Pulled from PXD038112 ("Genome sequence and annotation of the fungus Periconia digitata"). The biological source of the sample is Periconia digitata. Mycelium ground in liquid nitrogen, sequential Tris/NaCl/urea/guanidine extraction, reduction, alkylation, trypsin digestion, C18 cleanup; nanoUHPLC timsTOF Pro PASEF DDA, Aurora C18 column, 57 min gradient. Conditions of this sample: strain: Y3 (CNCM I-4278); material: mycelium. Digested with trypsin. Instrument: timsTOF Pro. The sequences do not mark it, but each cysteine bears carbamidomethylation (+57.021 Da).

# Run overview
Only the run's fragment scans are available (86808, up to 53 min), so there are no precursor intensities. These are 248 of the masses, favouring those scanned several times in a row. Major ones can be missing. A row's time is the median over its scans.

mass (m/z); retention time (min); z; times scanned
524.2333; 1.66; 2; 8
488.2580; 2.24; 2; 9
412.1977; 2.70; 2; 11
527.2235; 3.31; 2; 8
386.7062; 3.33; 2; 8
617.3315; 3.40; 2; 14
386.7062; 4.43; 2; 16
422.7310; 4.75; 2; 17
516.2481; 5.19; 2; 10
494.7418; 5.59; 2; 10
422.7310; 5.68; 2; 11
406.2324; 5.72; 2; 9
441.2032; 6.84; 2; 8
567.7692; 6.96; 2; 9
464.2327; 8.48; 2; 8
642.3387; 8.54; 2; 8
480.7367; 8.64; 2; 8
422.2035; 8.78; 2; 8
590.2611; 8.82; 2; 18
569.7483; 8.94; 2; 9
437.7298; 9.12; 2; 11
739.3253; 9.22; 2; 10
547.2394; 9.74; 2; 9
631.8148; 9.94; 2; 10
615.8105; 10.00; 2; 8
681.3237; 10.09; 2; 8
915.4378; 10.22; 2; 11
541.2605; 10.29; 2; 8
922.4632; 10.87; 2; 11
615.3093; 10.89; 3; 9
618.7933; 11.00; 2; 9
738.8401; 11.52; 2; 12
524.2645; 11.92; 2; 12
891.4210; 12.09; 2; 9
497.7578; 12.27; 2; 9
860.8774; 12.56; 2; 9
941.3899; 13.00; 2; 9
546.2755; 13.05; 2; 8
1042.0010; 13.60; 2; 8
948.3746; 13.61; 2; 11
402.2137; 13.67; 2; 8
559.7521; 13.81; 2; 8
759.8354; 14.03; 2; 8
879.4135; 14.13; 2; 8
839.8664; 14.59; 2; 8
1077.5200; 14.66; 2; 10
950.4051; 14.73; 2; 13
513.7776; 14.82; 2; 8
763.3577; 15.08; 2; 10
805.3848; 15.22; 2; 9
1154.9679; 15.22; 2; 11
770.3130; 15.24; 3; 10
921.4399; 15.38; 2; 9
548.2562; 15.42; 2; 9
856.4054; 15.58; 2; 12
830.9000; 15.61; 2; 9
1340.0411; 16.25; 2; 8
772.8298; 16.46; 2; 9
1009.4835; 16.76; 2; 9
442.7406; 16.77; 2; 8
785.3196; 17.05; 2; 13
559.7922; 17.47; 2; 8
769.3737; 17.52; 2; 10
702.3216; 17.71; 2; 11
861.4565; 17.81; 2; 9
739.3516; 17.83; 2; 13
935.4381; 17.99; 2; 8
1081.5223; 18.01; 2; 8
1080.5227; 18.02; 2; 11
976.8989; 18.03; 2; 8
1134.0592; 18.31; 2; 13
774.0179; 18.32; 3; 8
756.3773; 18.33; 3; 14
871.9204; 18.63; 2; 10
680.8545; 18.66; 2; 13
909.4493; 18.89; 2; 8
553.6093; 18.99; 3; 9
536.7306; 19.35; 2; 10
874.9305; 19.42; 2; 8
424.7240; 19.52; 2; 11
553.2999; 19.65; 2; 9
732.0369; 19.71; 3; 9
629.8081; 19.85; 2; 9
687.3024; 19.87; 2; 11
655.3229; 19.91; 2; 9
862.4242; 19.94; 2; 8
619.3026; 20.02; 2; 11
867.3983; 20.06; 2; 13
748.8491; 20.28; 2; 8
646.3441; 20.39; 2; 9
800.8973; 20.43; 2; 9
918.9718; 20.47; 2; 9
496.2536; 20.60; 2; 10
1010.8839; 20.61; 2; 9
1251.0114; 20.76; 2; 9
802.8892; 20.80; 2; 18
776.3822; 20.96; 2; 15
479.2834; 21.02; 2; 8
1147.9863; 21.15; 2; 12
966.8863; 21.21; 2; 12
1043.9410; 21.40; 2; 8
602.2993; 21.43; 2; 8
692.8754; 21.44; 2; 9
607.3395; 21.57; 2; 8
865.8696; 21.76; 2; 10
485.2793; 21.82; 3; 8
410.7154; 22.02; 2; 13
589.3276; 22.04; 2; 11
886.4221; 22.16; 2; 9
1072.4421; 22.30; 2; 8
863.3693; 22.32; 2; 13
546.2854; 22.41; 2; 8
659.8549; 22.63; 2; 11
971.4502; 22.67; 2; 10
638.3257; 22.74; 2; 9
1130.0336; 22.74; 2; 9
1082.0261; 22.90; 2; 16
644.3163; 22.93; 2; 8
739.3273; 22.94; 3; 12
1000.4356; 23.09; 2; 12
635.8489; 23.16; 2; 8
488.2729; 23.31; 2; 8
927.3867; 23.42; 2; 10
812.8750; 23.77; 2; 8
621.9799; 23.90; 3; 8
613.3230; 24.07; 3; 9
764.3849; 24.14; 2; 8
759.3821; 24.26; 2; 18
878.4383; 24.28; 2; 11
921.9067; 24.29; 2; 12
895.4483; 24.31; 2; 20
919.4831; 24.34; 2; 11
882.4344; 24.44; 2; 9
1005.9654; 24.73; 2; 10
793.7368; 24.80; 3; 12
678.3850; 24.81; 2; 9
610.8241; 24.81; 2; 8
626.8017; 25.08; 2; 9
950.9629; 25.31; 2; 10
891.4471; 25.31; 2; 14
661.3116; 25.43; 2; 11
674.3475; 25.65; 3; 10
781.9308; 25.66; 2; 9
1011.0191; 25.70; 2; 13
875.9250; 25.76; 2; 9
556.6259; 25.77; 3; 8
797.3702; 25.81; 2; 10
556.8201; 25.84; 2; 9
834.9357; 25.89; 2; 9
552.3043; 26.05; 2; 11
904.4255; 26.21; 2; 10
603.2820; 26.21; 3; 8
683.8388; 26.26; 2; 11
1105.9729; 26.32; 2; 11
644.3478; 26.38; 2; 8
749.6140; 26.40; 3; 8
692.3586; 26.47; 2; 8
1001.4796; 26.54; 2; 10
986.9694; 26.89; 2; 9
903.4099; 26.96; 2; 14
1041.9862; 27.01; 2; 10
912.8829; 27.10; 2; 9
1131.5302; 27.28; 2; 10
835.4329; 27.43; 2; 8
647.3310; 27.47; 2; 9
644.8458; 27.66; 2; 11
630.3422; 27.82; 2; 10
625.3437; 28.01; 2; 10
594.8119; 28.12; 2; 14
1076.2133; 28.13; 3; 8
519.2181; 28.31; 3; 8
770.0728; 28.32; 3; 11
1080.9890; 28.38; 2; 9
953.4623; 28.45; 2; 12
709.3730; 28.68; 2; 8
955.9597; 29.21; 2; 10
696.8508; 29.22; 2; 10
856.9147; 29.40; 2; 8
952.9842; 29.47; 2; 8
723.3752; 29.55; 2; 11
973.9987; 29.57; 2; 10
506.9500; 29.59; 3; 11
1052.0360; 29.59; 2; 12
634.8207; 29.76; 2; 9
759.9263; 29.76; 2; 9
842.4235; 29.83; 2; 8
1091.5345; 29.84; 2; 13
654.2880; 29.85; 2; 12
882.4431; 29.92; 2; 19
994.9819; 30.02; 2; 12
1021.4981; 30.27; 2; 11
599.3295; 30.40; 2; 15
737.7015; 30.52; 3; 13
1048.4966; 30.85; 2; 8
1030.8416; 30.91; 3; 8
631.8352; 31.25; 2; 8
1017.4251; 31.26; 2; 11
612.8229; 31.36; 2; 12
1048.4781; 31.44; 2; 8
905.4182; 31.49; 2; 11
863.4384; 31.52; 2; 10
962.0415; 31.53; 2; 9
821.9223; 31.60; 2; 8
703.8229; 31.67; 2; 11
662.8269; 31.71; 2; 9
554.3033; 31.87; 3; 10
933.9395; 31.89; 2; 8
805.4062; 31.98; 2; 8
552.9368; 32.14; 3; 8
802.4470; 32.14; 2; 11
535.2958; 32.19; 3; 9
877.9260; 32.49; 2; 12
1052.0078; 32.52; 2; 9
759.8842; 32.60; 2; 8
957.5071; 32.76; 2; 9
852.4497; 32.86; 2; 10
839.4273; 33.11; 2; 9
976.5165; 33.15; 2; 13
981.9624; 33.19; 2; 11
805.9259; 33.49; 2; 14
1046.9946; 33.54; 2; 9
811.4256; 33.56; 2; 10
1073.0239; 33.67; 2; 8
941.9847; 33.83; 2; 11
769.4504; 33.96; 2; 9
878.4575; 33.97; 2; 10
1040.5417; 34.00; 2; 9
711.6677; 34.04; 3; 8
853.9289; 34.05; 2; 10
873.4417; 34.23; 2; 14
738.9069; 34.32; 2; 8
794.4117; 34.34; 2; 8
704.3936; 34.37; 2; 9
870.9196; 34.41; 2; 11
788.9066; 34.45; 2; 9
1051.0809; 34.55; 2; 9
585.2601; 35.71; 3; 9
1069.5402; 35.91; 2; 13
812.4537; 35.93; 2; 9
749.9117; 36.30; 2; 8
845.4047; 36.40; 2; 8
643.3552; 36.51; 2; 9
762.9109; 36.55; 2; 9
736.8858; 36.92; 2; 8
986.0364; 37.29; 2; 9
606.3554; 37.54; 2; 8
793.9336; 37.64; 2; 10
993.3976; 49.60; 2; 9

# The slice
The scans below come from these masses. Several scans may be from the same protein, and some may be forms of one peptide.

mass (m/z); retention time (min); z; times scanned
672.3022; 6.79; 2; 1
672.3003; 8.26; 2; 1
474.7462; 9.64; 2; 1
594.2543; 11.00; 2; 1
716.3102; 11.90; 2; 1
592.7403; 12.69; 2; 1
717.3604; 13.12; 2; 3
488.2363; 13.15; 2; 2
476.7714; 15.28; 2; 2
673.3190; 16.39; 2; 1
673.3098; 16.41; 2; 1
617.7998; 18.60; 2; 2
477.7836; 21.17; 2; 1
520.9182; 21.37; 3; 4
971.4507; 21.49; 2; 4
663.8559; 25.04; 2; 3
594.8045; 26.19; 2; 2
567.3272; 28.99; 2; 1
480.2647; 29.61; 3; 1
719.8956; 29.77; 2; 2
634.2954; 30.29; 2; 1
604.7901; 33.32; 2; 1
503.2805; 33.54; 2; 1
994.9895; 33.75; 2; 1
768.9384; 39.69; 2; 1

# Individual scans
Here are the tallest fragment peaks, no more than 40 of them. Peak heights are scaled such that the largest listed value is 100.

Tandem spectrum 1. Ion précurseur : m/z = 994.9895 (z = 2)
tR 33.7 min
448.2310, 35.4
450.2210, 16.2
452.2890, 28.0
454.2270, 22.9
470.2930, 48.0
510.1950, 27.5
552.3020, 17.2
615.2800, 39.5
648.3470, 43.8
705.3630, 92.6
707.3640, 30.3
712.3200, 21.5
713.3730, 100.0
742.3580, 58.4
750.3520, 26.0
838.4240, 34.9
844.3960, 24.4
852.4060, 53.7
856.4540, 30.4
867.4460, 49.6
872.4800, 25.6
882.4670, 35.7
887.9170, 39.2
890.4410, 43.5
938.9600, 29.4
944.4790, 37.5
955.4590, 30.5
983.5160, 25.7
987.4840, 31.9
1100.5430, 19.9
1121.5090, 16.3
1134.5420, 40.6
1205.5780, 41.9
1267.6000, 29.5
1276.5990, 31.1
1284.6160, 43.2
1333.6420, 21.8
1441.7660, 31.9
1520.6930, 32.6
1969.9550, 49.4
Sequence: ITAAINEAAQDWGVTCLR
ID confidence: firm, 99%
Alternative assignments: none found
Source protein: Band 7 domain-containing protein (PDIGIT_LOCUS1029, A0A9W4XDM8)
Assignments: y3 (448.23), b5-H2O (452.29), b5 (470.29), y5 (648.35), y6 (705.36), b7 (713.37), b9-NH3 (838.42), y15++ (852.41), y16++ (887.92), b10 (983.52), y9 (1134.54), y10 (1205.58), b12-NH3 (1267.60), y11 (1276.60), b12 (1284.62)

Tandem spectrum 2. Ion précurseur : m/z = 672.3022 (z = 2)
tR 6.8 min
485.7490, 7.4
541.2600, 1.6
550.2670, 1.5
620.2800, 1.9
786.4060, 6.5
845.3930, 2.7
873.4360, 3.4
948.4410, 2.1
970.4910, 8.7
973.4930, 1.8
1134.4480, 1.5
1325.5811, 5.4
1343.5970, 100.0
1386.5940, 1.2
Sequence: [Acetyl]-SDEPSPEEQKR
ID confidence: good, 90%
Alternative assignments: none found
Source protein: Nuclear movement protein nudC (PDIGIT_LOCUS8726, A0A9W4UG99)
Assignments: y8++ (485.75), y9-H2O++ (541.26), y9++ (550.27), y6 (786.41), y7 (873.44), y8 (970.49), parent (1343.60)

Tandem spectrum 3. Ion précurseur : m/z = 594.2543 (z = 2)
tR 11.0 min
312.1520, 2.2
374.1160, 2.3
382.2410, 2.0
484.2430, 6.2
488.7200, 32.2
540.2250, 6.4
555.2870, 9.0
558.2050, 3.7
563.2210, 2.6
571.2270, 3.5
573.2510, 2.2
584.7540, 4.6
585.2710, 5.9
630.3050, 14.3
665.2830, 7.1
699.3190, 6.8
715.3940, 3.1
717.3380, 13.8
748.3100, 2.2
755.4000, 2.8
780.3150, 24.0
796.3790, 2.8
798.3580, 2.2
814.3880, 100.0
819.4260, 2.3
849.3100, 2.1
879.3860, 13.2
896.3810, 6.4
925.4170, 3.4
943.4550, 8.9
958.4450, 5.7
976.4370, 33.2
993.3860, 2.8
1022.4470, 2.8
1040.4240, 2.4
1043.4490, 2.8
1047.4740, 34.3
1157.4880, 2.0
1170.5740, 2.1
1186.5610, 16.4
Relative to scan 2, this peptide measures about 156.10 Da lighter. Moved by the same mass: that scan's y6 to 630.31 (y5 here), y7 to 717.34 (y6 here), y8 to 814.39 (y7 here).
Sequence: [Acetyl]-SDEPSPEEQK
ID confidence: good, 90%
Alternative assignments: none found
Source protein: Nuclear movement protein nudC (PDIGIT_LOCUS8726, A0A9W4UG99)
Assignments: b3 (374.12), internal-PSPEE (540.23), b5 (558.21), y5 (630.31), y6-H2O (699.32), y6 (717.34), y7-H2O (796.38), y7 (814.39), y8-H2O (925.42)

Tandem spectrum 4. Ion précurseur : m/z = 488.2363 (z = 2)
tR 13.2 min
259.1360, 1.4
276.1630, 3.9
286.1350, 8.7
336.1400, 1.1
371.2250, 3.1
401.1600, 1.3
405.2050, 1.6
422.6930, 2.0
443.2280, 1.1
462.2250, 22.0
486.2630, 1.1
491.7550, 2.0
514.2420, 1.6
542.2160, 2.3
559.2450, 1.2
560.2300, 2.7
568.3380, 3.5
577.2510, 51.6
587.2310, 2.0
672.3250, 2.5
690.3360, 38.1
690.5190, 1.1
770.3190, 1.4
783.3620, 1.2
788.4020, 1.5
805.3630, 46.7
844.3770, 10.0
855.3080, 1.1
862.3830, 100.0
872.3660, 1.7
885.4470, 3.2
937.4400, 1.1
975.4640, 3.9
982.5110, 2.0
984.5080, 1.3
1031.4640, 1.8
Sequence: LGDLDGETR
ID confidence: firm, 99%
Alternative assignments: none found
Source protein: Nuclear movement protein nudC (PDIGIT_LOCUS8726, A0A9W4UG99)
Assignments: y2-NH3 (259.14), y2 (276.16), b3 (286.14), internal-GDLD (401.16), y3 (405.21), y8-H2O++ (422.69), y4 (462.23), b5 (514.24), y5-H2O (559.25), y5-NH3 (560.23), y5 (577.25), y6-H2O (672.33), y6 (690.34), y7 (805.36), y8-H2O (844.38), y8 (862.38), parent (975.46)

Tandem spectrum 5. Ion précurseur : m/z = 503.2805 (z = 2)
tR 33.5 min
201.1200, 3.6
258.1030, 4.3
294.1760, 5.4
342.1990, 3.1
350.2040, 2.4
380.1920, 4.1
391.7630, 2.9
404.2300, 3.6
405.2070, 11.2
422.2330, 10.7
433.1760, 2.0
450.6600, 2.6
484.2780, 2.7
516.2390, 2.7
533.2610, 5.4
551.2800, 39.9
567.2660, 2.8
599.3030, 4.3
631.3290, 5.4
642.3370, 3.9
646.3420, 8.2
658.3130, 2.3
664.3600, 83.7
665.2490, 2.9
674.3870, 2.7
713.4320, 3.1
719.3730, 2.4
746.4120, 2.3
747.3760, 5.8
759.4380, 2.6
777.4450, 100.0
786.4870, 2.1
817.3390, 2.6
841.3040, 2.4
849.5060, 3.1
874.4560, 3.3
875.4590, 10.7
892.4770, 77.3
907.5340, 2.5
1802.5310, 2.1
Sequence: LDLLEQFK
ID confidence: firm, 99%
Alternative assignments: none found
Source protein: Nuclear movement protein nudC (PDIGIT_LOCUS8726, A0A9W4UG99)
Assignments: a2 (201.12), y2 (294.18), b3 (342.20), y3-NH3 (405.21), y3 (422.23), y4-H2O (533.26), y4 (551.28), y5-H2O (646.34), y5 (664.36), y6-H2O (759.44), y6 (777.45), y7-H2O (874.46), y7-NH3 (875.46), y7 (892.48)

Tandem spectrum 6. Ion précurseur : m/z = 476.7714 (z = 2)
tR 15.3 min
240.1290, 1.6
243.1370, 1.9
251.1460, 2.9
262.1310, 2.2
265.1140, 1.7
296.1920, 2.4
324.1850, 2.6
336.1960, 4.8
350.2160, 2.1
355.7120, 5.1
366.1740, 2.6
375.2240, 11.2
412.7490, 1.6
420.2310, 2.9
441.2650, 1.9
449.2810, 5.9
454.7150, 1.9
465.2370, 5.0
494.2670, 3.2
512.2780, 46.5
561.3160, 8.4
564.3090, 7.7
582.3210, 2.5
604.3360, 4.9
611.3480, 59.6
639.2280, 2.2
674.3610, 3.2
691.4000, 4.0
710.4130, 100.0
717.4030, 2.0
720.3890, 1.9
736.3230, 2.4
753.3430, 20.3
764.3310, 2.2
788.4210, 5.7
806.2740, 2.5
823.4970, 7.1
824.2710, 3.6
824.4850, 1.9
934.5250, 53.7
Sequence: EIVVHLDK
ID confidence: firm, 99%
Alternative assignments: none found
Source protein: Nuclear movement protein nudC (PDIGIT_LOCUS8726, A0A9W4UG99)
Assignments: b2 (243.14), internal-HL (251.15), b3-H2O (324.19), internal-VHL (350.22), y6++ (355.71), internal-HLD (366.17), y3 (375.22), b4 (441.27), internal-IVVH (449.28), y4-H2O (494.27), y4 (512.28), y5 (611.35), b6 (691.40), y6 (710.41), b7-H2O (788.42), y7 (823.50)

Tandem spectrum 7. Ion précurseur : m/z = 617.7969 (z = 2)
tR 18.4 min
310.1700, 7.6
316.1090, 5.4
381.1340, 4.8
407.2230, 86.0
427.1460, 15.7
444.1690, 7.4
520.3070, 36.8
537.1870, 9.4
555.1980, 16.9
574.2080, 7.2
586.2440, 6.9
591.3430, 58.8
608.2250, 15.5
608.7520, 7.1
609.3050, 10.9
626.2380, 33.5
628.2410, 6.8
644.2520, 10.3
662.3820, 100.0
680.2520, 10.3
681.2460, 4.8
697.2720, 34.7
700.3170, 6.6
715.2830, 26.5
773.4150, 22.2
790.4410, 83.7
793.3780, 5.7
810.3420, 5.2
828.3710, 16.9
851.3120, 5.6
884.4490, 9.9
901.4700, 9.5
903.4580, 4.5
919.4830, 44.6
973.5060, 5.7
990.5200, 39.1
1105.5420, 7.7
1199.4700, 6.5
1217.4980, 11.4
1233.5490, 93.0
Sequence: EDAEQAALPYK
ID confidence: firm, 99%
Alternative assignments: none found
Source protein: Nuclear movement protein nudC (PDIGIT_LOCUS8726, A0A9W4UG99)
Assignments: y2 (310.17), b3 (316.11), y3 (407.22), b4-H2O (427.15), internal-DAEQ (444.17), y4 (520.31), b5-H2O (555.20), y5 (591.34), b6-H2O (626.24), b6 (644.25), y6 (662.38), b7-H2O (697.27), b7 (715.28), y7-NH3 (773.42), y7 (790.44), b8-H2O (810.34), b8 (828.37), y8-H2O (901.47), y8 (919.48), y9-NH3 (973.51), y9 (990.52), y10 (1105.54)

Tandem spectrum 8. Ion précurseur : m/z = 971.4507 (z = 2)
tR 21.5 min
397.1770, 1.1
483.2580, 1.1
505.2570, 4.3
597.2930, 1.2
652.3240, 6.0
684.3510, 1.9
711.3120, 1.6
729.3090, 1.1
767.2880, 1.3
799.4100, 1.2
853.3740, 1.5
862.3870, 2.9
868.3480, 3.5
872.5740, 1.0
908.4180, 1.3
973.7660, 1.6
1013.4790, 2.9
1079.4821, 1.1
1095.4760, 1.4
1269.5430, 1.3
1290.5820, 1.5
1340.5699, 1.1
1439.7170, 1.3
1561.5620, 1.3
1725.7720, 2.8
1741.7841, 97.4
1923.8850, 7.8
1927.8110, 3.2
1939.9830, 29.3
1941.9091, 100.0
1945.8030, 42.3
Sequence: SIPQGNSSGTPTYFPSSSK
ID confidence: good, 90%
Alternative assignments: none found
Source protein: Band 7 domain-containing protein (PDIGIT_LOCUS1029, A0A9W4XDM8)
Assignments: internal-PQGN (397.18), y5 (505.26), b6 (597.29), y6 (652.32), y17-H2O++ (862.39), y9 (1013.48), b13 (1290.58), y17 (1741.78), parent (1941.91)

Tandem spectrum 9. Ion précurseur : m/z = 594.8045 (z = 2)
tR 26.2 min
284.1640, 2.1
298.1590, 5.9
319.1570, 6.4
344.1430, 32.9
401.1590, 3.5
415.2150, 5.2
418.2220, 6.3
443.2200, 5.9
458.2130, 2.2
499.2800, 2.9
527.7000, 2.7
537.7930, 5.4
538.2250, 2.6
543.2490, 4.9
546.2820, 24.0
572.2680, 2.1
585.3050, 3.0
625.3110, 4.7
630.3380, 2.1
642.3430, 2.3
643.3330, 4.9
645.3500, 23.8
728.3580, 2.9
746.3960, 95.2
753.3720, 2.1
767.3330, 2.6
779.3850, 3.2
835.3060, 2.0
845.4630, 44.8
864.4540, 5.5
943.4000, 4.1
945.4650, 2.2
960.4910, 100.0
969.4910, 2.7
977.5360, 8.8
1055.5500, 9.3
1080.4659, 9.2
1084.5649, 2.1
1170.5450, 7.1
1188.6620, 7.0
Sequence: DLDVTVQVDGK
ID confidence: firm, 99%
Alternative assignments: none found
Source protein: Nuclear movement protein nudC (PDIGIT_LOCUS8726, A0A9W4UG99)
Assignments: y3 (319.16), b3 (344.14), internal-DVTV (415.22), y4 (418.22), y5 (546.28), b6-H2O (625.31), y6 (645.35), y7 (746.40), b7-H2O (753.37), y8 (845.46), y9 (960.49), y10-H2O (1055.55)

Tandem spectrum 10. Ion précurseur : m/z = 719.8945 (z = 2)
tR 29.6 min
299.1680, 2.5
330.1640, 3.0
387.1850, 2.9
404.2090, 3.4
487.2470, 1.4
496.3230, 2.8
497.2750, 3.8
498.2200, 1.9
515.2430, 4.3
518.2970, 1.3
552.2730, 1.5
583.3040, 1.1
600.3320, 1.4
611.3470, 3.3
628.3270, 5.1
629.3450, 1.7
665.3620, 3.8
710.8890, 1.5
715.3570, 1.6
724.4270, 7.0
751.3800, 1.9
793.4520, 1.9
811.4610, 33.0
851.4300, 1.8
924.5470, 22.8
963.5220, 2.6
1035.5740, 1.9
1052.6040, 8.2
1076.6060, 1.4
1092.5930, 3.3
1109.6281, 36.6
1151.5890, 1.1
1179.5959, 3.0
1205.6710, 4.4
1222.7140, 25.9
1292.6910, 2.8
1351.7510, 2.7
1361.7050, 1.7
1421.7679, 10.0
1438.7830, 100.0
Sequence: SEIGQLSLDHVLK
ID confidence: firm, 99%
Alternative assignments: none found
Source protein: Band 7 domain-containing protein (PDIGIT_LOCUS1029, A0A9W4XDM8)
Assignments: internal-IGQ (299.17), b3 (330.16), b4 (387.19), a5 (487.25), y4 (496.32), b5-NH3 (498.22), b5 (515.24), y9-NH3++ (518.30), a6 (600.33), y5 (611.35), b6 (628.33), parent-H2O++ (710.89), b7 (715.36), y6 (724.43), y7-H2O (793.45), y7 (811.46), y8 (924.55), y9-NH3 (1035.57), y9 (1052.60), y10-NH3 (1092.59), y10 (1109.63), b11 (1179.60), y11-NH3 (1205.67), y11 (1222.71), y12 (1351.75), parent (1438.78)

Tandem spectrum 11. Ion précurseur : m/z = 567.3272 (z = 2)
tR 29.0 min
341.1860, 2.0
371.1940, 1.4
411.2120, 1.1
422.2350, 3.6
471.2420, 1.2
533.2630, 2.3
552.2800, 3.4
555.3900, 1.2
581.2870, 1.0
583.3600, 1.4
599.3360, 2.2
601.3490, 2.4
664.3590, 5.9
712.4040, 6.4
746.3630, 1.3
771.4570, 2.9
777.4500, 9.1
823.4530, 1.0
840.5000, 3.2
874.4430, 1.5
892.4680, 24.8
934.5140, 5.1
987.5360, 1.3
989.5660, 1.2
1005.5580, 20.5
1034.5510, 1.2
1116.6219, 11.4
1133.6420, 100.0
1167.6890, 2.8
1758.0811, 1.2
Relative to scan 5, this peptide measures about 128.09 Da heavier. Shared peaks include scan 5's y3, y5, y6 and y7.
Sequence: KLDLLEQFK
ID confidence: firm, 99%
Alternative assignments: none found
Source protein: Nuclear movement protein nudC (PDIGIT_LOCUS8726, A0A9W4UG99)
Assignments: y3 (422.24), internal-DLLE (471.24), y4-H2O (533.26), y5 (664.36), y6 (777.45), b7-NH3 (823.45), y7 (892.47), b8 (987.54), y8 (1005.56), parent (1133.64)

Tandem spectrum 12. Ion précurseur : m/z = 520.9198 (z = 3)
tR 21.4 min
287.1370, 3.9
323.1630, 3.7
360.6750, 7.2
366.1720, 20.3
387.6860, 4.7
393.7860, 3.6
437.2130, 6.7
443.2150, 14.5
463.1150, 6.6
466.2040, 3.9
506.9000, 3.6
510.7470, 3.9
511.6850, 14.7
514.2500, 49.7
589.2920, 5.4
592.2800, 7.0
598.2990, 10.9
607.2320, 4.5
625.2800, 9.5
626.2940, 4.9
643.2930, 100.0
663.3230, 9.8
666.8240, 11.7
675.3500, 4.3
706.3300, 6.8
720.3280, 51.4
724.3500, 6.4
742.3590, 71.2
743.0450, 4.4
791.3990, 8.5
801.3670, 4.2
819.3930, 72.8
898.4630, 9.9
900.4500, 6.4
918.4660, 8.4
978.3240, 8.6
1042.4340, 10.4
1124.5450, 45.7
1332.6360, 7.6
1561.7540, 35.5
Sequence: DIHAPEGVVEAMHR
ID confidence: firm, 99%
Alternative assignments: none found
Source protein: Band 7 domain-containing protein (PDIGIT_LOCUS1029, A0A9W4XDM8)
Assignments: b3 (366.17), b4 (437.21), y3 (443.22), y4 (514.25), y11-H2O++ (589.29), y11++ (598.30), y5-H2O (625.28), y5 (643.29), y12++ (666.82), b7 (720.33), y6-H2O (724.35), y6 (742.36), a8 (791.40), b8 (819.39), y8 (898.46), b9-H2O (900.45), b9 (918.47), y10 (1124.55), y12 (1332.64)

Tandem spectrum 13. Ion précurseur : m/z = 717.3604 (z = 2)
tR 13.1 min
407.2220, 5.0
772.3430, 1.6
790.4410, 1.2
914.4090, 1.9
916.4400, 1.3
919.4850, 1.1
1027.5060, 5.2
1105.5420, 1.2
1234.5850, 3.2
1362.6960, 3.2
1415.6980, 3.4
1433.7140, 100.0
Relative to scan 7, this peptide measures about 199.13 Da heavier. Recurring here: scan 7's y3, y7, y8 and y10. Shifted by that mass: scan 7's b7 to 914.41 (b9 here), b8 to 1027.51 (b10 here).
Sequence: AKEDAEQAALPYK
ID confidence: firm, 99%
Alternative assignments: none found
Source protein: Nuclear movement protein nudC (PDIGIT_LOCUS8726, A0A9W4UG99)
Assignments: y3 (407.22), b7 (772.34), y7 (790.44), b9 (914.41), y8 (919.49), b10 (1027.51), y10 (1105.54), y11 (1234.59), y12 (1362.70), parent (1433.71)

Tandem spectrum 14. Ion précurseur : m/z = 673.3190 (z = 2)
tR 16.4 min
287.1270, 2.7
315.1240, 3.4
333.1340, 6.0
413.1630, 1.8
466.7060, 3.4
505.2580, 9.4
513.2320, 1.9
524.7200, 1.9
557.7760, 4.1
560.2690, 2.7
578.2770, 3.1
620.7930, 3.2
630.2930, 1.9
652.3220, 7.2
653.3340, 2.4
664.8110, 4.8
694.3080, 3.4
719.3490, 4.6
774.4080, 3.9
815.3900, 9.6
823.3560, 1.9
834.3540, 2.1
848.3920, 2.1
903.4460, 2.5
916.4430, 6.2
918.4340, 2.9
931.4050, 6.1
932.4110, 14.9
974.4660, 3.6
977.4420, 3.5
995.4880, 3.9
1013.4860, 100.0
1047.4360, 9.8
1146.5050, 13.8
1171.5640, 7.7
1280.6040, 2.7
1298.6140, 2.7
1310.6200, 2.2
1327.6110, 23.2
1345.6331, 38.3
Relative to scan 8, this peptide measures about 596.26 Da lighter. Recurring here: scan 8's y5, y6 and y9. Shifted by that mass: that scan's b13 to 694.31 (b7 here).
Sequence: SSGTPTYFPSSSK
ID confidence: firm, 99%
Alternative assignments: none found
Source protein: Band 7 domain-containing protein (PDIGIT_LOCUS1029, A0A9W4XDM8)
Assignments: b4-H2O (315.12), b4 (333.13), y5 (505.26), b6-H2O (513.23), y10++ (557.78), y12-H2O++ (620.79), y6 (652.32), parent-NH3++ (664.81), b7 (694.31), y7 (815.39), b8-H2O (823.36), y8 (916.44), y9-H2O (995.49), y9 (1013.49), y11 (1171.56)

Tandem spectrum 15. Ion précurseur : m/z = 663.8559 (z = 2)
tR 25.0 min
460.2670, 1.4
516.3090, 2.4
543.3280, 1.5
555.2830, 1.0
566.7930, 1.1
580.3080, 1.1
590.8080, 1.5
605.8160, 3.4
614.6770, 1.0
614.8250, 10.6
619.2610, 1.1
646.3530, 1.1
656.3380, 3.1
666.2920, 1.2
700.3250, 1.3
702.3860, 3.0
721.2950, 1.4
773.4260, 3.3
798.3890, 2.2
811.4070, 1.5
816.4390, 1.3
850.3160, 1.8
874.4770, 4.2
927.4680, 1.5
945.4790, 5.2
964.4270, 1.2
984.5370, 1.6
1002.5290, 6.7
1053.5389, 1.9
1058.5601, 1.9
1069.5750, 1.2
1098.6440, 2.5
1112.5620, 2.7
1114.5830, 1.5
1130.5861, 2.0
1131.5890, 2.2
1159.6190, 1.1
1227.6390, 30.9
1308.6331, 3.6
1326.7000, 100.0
Sequence: VPQQTAWIVER
ID confidence: firm, 99%
Alternative assignments: none found
Source protein: Band 7 domain-containing protein (PDIGIT_LOCUS1029, A0A9W4XDM8)
Assignments: y4 (516.31), y10-NH3++ (605.82), y5 (702.39), y6 (773.43), b7 (811.41), y7 (874.48), y8 (1002.53), y9-H2O (1112.56), y9 (1130.59), y9 M+1 (1131.59), y10 (1227.64), parent (1326.70)

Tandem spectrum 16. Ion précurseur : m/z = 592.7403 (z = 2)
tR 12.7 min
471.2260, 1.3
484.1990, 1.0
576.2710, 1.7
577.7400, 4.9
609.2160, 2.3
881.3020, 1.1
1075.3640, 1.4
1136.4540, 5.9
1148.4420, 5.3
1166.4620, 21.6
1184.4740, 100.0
Sequence: unidentified

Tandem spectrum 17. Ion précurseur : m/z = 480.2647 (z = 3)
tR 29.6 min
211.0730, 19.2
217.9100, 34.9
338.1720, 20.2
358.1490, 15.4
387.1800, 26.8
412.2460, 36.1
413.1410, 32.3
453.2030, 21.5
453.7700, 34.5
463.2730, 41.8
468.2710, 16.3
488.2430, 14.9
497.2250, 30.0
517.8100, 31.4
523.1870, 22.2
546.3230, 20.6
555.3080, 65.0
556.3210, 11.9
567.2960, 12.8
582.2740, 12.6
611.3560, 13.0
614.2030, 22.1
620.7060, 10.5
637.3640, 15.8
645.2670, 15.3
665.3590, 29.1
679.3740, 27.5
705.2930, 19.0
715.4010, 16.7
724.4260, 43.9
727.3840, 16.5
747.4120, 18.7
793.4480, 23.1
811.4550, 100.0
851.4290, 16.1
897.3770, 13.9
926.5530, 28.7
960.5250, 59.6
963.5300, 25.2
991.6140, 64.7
Same neutral mass as scan 10, in a different charge state and at about the same time. Recurring here: scan 10's b4, y5, y6 and y7.
Sequence: SEIGQLSLDHVLK
ID confidence: good, 90%
Alternative assignments: none found
Source protein: Band 7 domain-containing protein (PDIGIT_LOCUS1029, A0A9W4XDM8)
Assignments: b4 (387.18), y8-H2O++ (453.77), y9-H2O++ (517.81), y10-H2O++ (546.32), y5 (611.36), y6 (724.43), y7-H2O (793.45), y7 (811.46)

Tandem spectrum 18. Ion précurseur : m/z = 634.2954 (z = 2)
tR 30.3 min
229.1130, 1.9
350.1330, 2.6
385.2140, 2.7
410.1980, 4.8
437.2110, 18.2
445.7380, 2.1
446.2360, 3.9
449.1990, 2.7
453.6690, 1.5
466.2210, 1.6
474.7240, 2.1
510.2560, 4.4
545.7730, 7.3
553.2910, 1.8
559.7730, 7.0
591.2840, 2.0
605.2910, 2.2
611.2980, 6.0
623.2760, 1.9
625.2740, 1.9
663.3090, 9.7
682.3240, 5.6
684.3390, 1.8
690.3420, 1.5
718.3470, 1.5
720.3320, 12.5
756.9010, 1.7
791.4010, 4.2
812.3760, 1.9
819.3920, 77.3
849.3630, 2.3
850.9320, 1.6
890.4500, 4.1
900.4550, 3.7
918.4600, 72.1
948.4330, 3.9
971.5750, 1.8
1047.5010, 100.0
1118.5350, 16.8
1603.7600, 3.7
Against scan 12, the neutral mass is about 293.16 Da lighter. Shared peaks include that scan's b4, b7, b8 and b9. Moved by the same mass: that scan's y5 to 350.13 (y3 here), y6 to 449.20 (y4 here), y8 to 605.29 (y6 here).
Sequence: DIHAPEGVVEAM
ID confidence: firm, 99%
Alternative assignments: none found
Source protein: Band 7 domain-containing protein (PDIGIT_LOCUS1029, A0A9W4XDM8)
Assignments: b2 (229.11), y3 (350.13), b8++ (410.20), b4 (437.21), y4 (449.20), b11++ (559.77), y6 (605.29), internal-PEGVVE (611.30), b6 (663.31), b7 (720.33), a8 (791.40), b8 (819.39), b9-H2O (900.46), b9 (918.46), b10 (1047.50), b11 (1118.54)

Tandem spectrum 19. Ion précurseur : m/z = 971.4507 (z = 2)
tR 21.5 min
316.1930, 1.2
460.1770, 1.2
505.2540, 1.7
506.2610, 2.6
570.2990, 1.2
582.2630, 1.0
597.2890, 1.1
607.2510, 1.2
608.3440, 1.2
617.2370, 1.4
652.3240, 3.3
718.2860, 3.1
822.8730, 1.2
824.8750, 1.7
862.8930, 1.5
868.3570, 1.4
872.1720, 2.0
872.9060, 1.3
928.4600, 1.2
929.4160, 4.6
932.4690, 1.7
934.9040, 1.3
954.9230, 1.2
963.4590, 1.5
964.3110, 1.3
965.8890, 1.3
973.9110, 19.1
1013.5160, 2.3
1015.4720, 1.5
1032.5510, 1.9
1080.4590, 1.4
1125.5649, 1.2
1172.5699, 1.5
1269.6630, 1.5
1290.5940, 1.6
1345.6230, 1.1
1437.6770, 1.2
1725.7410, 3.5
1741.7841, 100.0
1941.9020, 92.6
The same precursor as scan 8 and at about the same time. Shared peaks include scan 8's b6, b13, y5, y6 and y17.
Sequence: SIPQGNSSGTPTYFPSSSK
ID confidence: fair, 65%
Alternative assignments: none found
Source protein: Band 7 domain-containing protein (PDIGIT_LOCUS1029, A0A9W4XDM8), if the peptide is right
Assignments: y5 (505.25), b6 (597.29), y6 (652.32), y16++ (822.87), y17-NH3++ (862.89), b10 (929.42), b13 (1290.59), y13 (1345.62), b14 (1437.68), y17 (1741.78), parent (1941.90)

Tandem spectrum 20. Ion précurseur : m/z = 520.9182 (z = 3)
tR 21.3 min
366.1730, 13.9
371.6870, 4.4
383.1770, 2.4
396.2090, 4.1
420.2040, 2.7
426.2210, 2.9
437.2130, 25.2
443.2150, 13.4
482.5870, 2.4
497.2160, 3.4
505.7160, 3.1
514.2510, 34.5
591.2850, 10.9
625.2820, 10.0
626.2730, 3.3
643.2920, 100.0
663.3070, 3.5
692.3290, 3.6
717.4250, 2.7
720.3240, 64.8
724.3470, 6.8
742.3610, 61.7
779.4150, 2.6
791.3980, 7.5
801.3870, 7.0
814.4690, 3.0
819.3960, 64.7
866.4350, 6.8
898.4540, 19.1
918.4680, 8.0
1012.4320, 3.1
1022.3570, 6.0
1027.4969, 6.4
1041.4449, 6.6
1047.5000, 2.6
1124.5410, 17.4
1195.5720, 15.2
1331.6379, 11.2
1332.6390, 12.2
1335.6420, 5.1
The same precursor as scan 12 and at about the same time. Shared peaks include scan 12's b9, y3, y4, y5, y6, y8, y10 and y12.
Sequence: DIHAPEGVVEAMHR
ID confidence: firm, 98%
Alternative assignments: none found
Source protein: Band 7 domain-containing protein (PDIGIT_LOCUS1029, A0A9W4XDM8)
Assignments: b3 (366.17), y6++ (371.69), b4 (437.21), y3 (443.22), y4-NH3 (497.22), y4 (514.25), y5-H2O (625.28), y5-NH3 (626.27), y5 (643.29), b6 (663.31), a7 (692.33), b7 (720.32), y6-H2O (724.35), y6 (742.36), a8 (791.40), b8-H2O (801.39), b8 (819.40), y8 (898.45), b9 (918.47), y9 (1027.50), b10 (1047.50), y10 (1124.54), y11 (1195.57), y12 (1332.64)

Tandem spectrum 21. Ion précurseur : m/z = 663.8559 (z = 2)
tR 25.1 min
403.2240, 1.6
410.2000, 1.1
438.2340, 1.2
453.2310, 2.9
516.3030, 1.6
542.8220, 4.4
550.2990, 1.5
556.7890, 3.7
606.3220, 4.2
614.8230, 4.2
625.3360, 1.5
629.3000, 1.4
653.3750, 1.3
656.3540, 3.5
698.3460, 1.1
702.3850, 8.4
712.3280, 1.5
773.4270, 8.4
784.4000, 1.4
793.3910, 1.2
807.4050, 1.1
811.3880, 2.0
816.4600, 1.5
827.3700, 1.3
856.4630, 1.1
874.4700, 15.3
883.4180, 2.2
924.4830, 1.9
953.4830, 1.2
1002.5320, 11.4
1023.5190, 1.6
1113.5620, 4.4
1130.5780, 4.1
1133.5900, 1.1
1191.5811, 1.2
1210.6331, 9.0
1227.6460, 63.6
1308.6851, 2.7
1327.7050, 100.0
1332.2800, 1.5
The same precursor as scan 15 and at about the same time. Recurring here: that scan's b7, y4, y5, y6, y7, y8, y9 and y10.
Sequence: VPQQTAWIVER
ID confidence: firm, 99%
Alternative assignments: none found
Source protein: Band 7 domain-containing protein (PDIGIT_LOCUS1029, A0A9W4XDM8)
Assignments: y3 (403.22), y4 (516.30), y9-H2O++ (556.79), b6 (625.34), y5 (702.39), y6 (773.43), b7-H2O (793.39), b7 (811.39), y7-H2O (856.46), y7 (874.47), b8 (924.48), y8 (1002.53), y9-NH3 (1113.56), y9 (1130.58), y10-NH3 (1210.63), y10 (1227.65)

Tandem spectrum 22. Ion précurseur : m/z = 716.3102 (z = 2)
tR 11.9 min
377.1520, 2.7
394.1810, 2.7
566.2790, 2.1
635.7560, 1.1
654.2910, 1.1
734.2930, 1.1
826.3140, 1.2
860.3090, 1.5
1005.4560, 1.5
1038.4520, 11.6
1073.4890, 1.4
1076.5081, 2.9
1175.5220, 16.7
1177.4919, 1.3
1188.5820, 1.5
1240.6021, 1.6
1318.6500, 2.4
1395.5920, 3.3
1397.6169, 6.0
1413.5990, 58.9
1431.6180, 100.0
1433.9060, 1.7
Sequence: QQHPEMDFSNAK
ID confidence: tentative, 60%
Alternative assignments: none found
Source protein: Nuclear movement protein nudC (PDIGIT_LOCUS8726, A0A9W4UG99), if the peptide is right
Assignments: b3-NH3 (377.15), b3 (394.18), b6-NH3 (734.29), y9 (1038.45), y10 (1175.52)

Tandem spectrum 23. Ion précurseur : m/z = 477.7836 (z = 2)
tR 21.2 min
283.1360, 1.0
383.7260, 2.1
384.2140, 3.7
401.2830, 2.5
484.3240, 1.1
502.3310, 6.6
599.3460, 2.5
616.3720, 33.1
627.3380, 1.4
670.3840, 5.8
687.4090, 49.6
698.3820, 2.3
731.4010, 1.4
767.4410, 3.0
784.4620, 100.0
Sequence: GLPANTIIR
ID confidence: firm, 99%
Alternative assignments: none found
Source protein: Band 7 domain-containing protein (PDIGIT_LOCUS1029, A0A9W4XDM8)
Assignments: internal-PAN (283.14), y7-H2O++ (383.73), y3 (401.28), y4-H2O (484.32), y4 (502.33), y5-NH3 (599.35), y5 (616.37), y6-NH3 (670.38), y6 (687.41), y7-NH3 (767.44), y7 (784.46)

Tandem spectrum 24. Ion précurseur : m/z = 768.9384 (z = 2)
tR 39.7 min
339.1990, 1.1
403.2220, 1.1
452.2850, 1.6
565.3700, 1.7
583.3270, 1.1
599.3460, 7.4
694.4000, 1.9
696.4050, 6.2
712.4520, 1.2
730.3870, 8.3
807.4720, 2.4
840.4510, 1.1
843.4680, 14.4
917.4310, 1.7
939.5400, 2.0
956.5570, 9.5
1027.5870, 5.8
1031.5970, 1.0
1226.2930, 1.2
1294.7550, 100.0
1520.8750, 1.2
Sequence: LEPGLAILMPVIDR
ID confidence: firm, 99%
Alternative assignments: none found
Source protein: Band 7 domain-containing protein (PDIGIT_LOCUS1029, A0A9W4XDM8)
Assignments: internal-PGLA (339.20), y3 (403.22), internal-PGLAI (452.29), internal-PGLAIL (565.37), y5 (599.35), b7 (694.40), y6 (730.39), y7 (843.47), y8-NH3 (939.54), y8 (956.56), y9 (1027.59), y12 (1294.76)

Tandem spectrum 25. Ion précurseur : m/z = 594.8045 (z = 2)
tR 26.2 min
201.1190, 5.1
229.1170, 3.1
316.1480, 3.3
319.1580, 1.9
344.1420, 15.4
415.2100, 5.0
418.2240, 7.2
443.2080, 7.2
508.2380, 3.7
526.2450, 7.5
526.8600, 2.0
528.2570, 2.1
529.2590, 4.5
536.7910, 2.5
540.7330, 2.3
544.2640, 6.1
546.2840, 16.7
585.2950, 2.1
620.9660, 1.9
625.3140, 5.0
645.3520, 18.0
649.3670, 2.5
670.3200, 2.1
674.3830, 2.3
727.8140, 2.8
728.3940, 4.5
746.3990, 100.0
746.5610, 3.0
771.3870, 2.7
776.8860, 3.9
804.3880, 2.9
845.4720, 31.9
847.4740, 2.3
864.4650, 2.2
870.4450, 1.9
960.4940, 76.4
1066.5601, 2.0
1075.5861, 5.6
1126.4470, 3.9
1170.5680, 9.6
Same precursor as scan 9 and at about the same time. Shared peaks include scan 9's b3, y3, y4, y5, y6, y7, y8 and y9.
Sequence: DLDVTVQVDGK
ID confidence: firm, 99%
Alternative assignments: none found
Source protein: Nuclear movement protein nudC (PDIGIT_LOCUS8726, A0A9W4UG99)
Assignments: a2 (201.12), b2 (229.12), a3 (316.15), y3 (319.16), b3 (344.14), y4 (418.22), b4 (443.21), b5-H2O (526.25), y5-NH3 (529.26), b5 (544.26), y5 (546.28), b6-H2O (625.31), y6 (645.35), y7-H2O (728.39), y7 (746.40), b7 (771.39), y8 (845.47), b8 (870.45), y9 (960.49)

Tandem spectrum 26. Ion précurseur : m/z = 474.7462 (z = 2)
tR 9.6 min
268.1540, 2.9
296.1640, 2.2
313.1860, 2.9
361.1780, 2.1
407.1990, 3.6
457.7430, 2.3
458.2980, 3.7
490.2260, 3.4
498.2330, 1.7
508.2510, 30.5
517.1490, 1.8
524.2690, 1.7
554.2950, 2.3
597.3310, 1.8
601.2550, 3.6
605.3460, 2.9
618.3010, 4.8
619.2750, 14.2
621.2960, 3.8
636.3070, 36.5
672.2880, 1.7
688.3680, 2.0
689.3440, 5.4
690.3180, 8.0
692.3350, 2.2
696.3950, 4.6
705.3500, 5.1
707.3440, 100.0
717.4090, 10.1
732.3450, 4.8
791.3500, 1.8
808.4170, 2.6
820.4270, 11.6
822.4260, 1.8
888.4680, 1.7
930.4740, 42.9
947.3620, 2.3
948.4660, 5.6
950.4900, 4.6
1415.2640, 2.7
Sequence: QLAQTTMR
ID confidence: firm, 99%
Alternative assignments: none found
Source protein: Band 7 domain-containing protein (PDIGIT_LOCUS1029, A0A9W4XDM8)
Assignments: b3 (313.19), y3 (407.20), y4 (508.25), y5-H2O (618.30), y5-NH3 (619.28), y5 (636.31), y6-NH3 (690.32), y6 (707.34), y7 (820.43)

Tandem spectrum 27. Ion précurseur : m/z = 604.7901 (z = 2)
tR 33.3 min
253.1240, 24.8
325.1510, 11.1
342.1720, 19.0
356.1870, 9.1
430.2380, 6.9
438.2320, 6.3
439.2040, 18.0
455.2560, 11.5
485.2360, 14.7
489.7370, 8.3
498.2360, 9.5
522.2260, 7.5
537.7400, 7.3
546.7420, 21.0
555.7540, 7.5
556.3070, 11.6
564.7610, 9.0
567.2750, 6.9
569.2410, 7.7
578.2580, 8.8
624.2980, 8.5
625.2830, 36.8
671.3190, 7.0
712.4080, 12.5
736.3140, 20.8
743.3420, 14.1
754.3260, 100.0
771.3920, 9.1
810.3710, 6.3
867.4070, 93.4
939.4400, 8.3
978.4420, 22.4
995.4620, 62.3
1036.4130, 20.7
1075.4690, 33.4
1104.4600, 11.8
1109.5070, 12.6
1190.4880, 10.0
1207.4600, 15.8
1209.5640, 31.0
Sequence: VNQLEWWPH
ID confidence: firm, 99%
Alternative assignments: none found
Source protein: Nuclear movement protein nudC (PDIGIT_LOCUS8726, A0A9W4UG99)
Assignments: y2 (253.12), b3-NH3 (325.15), b3 (342.17), internal-NQL (356.19), b4-NH3 (438.23), y3 (439.20), b4 (455.26), y7++ (498.24), y8-NH3++ (546.74), b5-NH3 (567.28), y4 (625.28), y5-H2O (736.31), y5 (754.33), y6 (867.41), b7-NH3 (939.44), y7-NH3 (978.44), y7 (995.46), y8 (1109.51)

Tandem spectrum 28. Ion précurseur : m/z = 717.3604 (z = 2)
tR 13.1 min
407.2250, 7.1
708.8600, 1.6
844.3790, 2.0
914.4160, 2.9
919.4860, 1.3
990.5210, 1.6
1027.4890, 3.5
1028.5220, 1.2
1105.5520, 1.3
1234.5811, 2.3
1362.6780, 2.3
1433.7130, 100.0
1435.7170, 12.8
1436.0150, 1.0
The same precursor as scan 13 and at about the same time. The peaks in common include that scan's b9, b10, y3, y8, y10, y11 and y12.
Sequence: AKEDAEQAALPYK
ID confidence: firm, 99%
Alternative assignments: none found
Source protein: Nuclear movement protein nudC (PDIGIT_LOCUS8726, A0A9W4UG99)
Assignments: y3 (407.23), parent-NH3++ (708.86), b9 (914.42), y8 (919.49), y9 (990.52), b10 (1027.49), y10 (1105.55), y11 (1234.58), y12 (1362.68), parent (1433.71)

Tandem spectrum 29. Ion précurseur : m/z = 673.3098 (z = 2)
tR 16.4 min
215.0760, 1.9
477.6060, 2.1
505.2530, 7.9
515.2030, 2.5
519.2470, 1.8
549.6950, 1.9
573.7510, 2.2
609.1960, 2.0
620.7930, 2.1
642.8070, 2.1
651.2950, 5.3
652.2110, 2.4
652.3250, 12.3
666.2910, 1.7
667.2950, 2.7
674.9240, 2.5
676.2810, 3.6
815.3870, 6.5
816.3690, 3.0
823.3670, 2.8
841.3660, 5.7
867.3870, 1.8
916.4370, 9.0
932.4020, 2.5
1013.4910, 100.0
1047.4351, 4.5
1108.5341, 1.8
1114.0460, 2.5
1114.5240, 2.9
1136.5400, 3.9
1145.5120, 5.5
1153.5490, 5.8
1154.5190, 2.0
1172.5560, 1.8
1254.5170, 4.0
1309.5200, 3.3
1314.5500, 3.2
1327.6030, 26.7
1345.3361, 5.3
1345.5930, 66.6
Same precursor as scan 14 and at about the same time. Recurring here: that scan's y5, y6, y7, y8 and y9.
Sequence: SSGTPTYFPSSSK
ID confidence: firm, 99%
Alternative assignments: none found
Source protein: Band 7 domain-containing protein (PDIGIT_LOCUS1029, A0A9W4XDM8)
Assignments: y5 (505.25), y12-H2O++ (620.79), y6 (652.33), b7-H2O (676.28), y7 (815.39), b8-H2O (823.37), b8 (841.37), y8 (916.44), y9 (1013.49), y10 (1114.52), y11-H2O (1153.55), y11-NH3 (1154.52)

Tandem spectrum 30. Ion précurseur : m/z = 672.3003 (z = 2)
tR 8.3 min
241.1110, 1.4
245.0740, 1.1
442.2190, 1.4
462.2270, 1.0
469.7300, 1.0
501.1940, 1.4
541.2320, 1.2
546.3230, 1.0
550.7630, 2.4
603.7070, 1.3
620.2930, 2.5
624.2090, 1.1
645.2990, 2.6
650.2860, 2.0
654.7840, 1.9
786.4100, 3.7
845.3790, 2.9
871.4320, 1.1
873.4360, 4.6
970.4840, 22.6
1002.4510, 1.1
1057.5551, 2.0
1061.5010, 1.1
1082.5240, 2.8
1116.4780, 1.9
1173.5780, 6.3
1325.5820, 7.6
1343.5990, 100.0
The same precursor as scan 2. Recurring here: scan 2's y6, y7 and y8.
Sequence: [Acetyl]-SDEPSPEEQKR
ID confidence: good, 90%
Alternative assignments: none found
Source protein: Nuclear movement protein nudC (PDIGIT_LOCUS8726, A0A9W4UG99)
Assignments: b2 (245.07), y6 (786.41), y7 (873.44), y8 (970.48), y9-NH3 (1082.52), parent (1343.60)

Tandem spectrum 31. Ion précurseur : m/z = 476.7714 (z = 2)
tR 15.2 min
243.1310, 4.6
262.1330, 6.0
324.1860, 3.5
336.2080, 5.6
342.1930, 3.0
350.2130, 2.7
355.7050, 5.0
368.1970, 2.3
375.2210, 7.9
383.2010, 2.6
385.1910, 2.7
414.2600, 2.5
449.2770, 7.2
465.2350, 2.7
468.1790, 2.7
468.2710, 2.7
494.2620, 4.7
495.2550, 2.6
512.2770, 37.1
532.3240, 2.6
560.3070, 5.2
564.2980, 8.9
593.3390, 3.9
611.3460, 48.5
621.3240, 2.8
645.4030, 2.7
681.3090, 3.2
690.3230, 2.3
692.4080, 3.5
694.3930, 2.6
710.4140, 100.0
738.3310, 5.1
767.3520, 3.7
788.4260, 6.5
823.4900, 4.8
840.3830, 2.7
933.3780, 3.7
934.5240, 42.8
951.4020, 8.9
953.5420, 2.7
Same precursor as scan 6 and at about the same time. Recurring here: scan 6's b2, y3, y4, y5, y6, y6++ and y7.
Sequence: EIVVHLDK
ID confidence: firm, 99%
Alternative assignments: none found
Source protein: Nuclear movement protein nudC (PDIGIT_LOCUS8726, A0A9W4UG99)
Assignments: b2 (243.13), y2 (262.13), b3-H2O (324.19), internal-VHL (350.21), y6++ (355.71), y3 (375.22), y4-H2O (494.26), y4-NH3 (495.26), y4 (512.28), b5-H2O (560.31), y5-H2O (593.34), y5 (611.35), y6-H2O (692.41), y6 (710.41), b7-H2O (788.43), y7 (823.49)

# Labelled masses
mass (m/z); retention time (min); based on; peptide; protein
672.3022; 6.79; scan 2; [Acetyl]-SDEPSPEEQKR; Nuclear movement protein nudC (A0A9W4UG99)
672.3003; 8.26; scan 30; [Acetyl]-SDEPSPEEQKR; Nuclear movement protein nudC (A0A9W4UG99)
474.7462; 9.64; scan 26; QLAQTTMR; Band 7 domain-containing protein (A0A9W4XDM8)
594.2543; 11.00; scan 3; [Acetyl]-SDEPSPEEQK; Nuclear movement protein nudC (A0A9W4UG99)
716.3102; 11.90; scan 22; QQHPEMDFSNAK (uncertain); Nuclear movement protein nudC (A0A9W4UG99), if the peptide is right
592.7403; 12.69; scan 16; unlabelled; -
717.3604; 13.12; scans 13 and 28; AKEDAEQAALPYK; Nuclear movement protein nudC (A0A9W4UG99)
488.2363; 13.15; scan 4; LGDLDGETR; Nuclear movement protein nudC (A0A9W4UG99)
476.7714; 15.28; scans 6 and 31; EIVVHLDK; Nuclear movement protein nudC (A0A9W4UG99)
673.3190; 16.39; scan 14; SSGTPTYFPSSSK; Band 7 domain-containing protein (A0A9W4XDM8)
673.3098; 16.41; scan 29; SSGTPTYFPSSSK; Band 7 domain-containing protein (A0A9W4XDM8)
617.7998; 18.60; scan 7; EDAEQAALPYK; Nuclear movement protein nudC (A0A9W4UG99)
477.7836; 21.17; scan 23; GLPANTIIR; Band 7 domain-containing protein (A0A9W4XDM8)
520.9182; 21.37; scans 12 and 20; DIHAPEGVVEAMHR; Band 7 domain-containing protein (A0A9W4XDM8)
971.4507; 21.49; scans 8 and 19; SIPQGNSSGTPTYFPSSSK; Band 7 domain-containing protein (A0A9W4XDM8)
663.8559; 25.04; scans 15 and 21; VPQQTAWIVER; Band 7 domain-containing protein (A0A9W4XDM8)
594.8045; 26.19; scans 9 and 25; DLDVTVQVDGK; Nuclear movement protein nudC (A0A9W4UG99)
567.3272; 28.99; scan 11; KLDLLEQFK; Nuclear movement protein nudC (A0A9W4UG99)
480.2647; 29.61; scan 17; SEIGQLSLDHVLK; Band 7 domain-containing protein (A0A9W4XDM8)
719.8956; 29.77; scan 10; SEIGQLSLDHVLK; Band 7 domain-containing protein (A0A9W4XDM8)
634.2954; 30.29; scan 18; DIHAPEGVVEAM; Band 7 domain-containing protein (A0A9W4XDM8)
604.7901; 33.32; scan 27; VNQLEWWPH; Nuclear movement protein nudC (A0A9W4UG99)
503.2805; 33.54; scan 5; LDLLEQFK; Nuclear movement protein nudC (A0A9W4UG99)
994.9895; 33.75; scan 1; ITAAINEAAQDWGVTCLR; Band 7 domain-containing protein (A0A9W4XDM8)
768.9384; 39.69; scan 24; LEPGLAILMPVIDR; Band 7 domain-containing protein (A0A9W4XDM8)

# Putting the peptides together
- Scans 1, 8, 10, 12, 14, 15, 17, 18, 20, 21, 23, 24, 26 and 29: 10 peptides of Band 7 domain-containing protein (PDIGIT_LOCUS1029, A0A9W4XDM8). These scans cover residues 55-82, 84-94, 102-115, 171-191, 200-217 and 222-235 of its 417 residues. Scan 19 may belong here too.
- Scans 2, 3, 4, 5, 6, 7, 9, 11, 13, 25, 27, 28, 30 and 31: 10 peptides of Nuclear movement protein nudC (PDIGIT_LOCUS8726, A0A9W4UG99). These scans cover residues 2-12, 19-31, 38-48, 99-115, 135-143 and 168-176 of its 190 residues. Scan 22 may belong here too.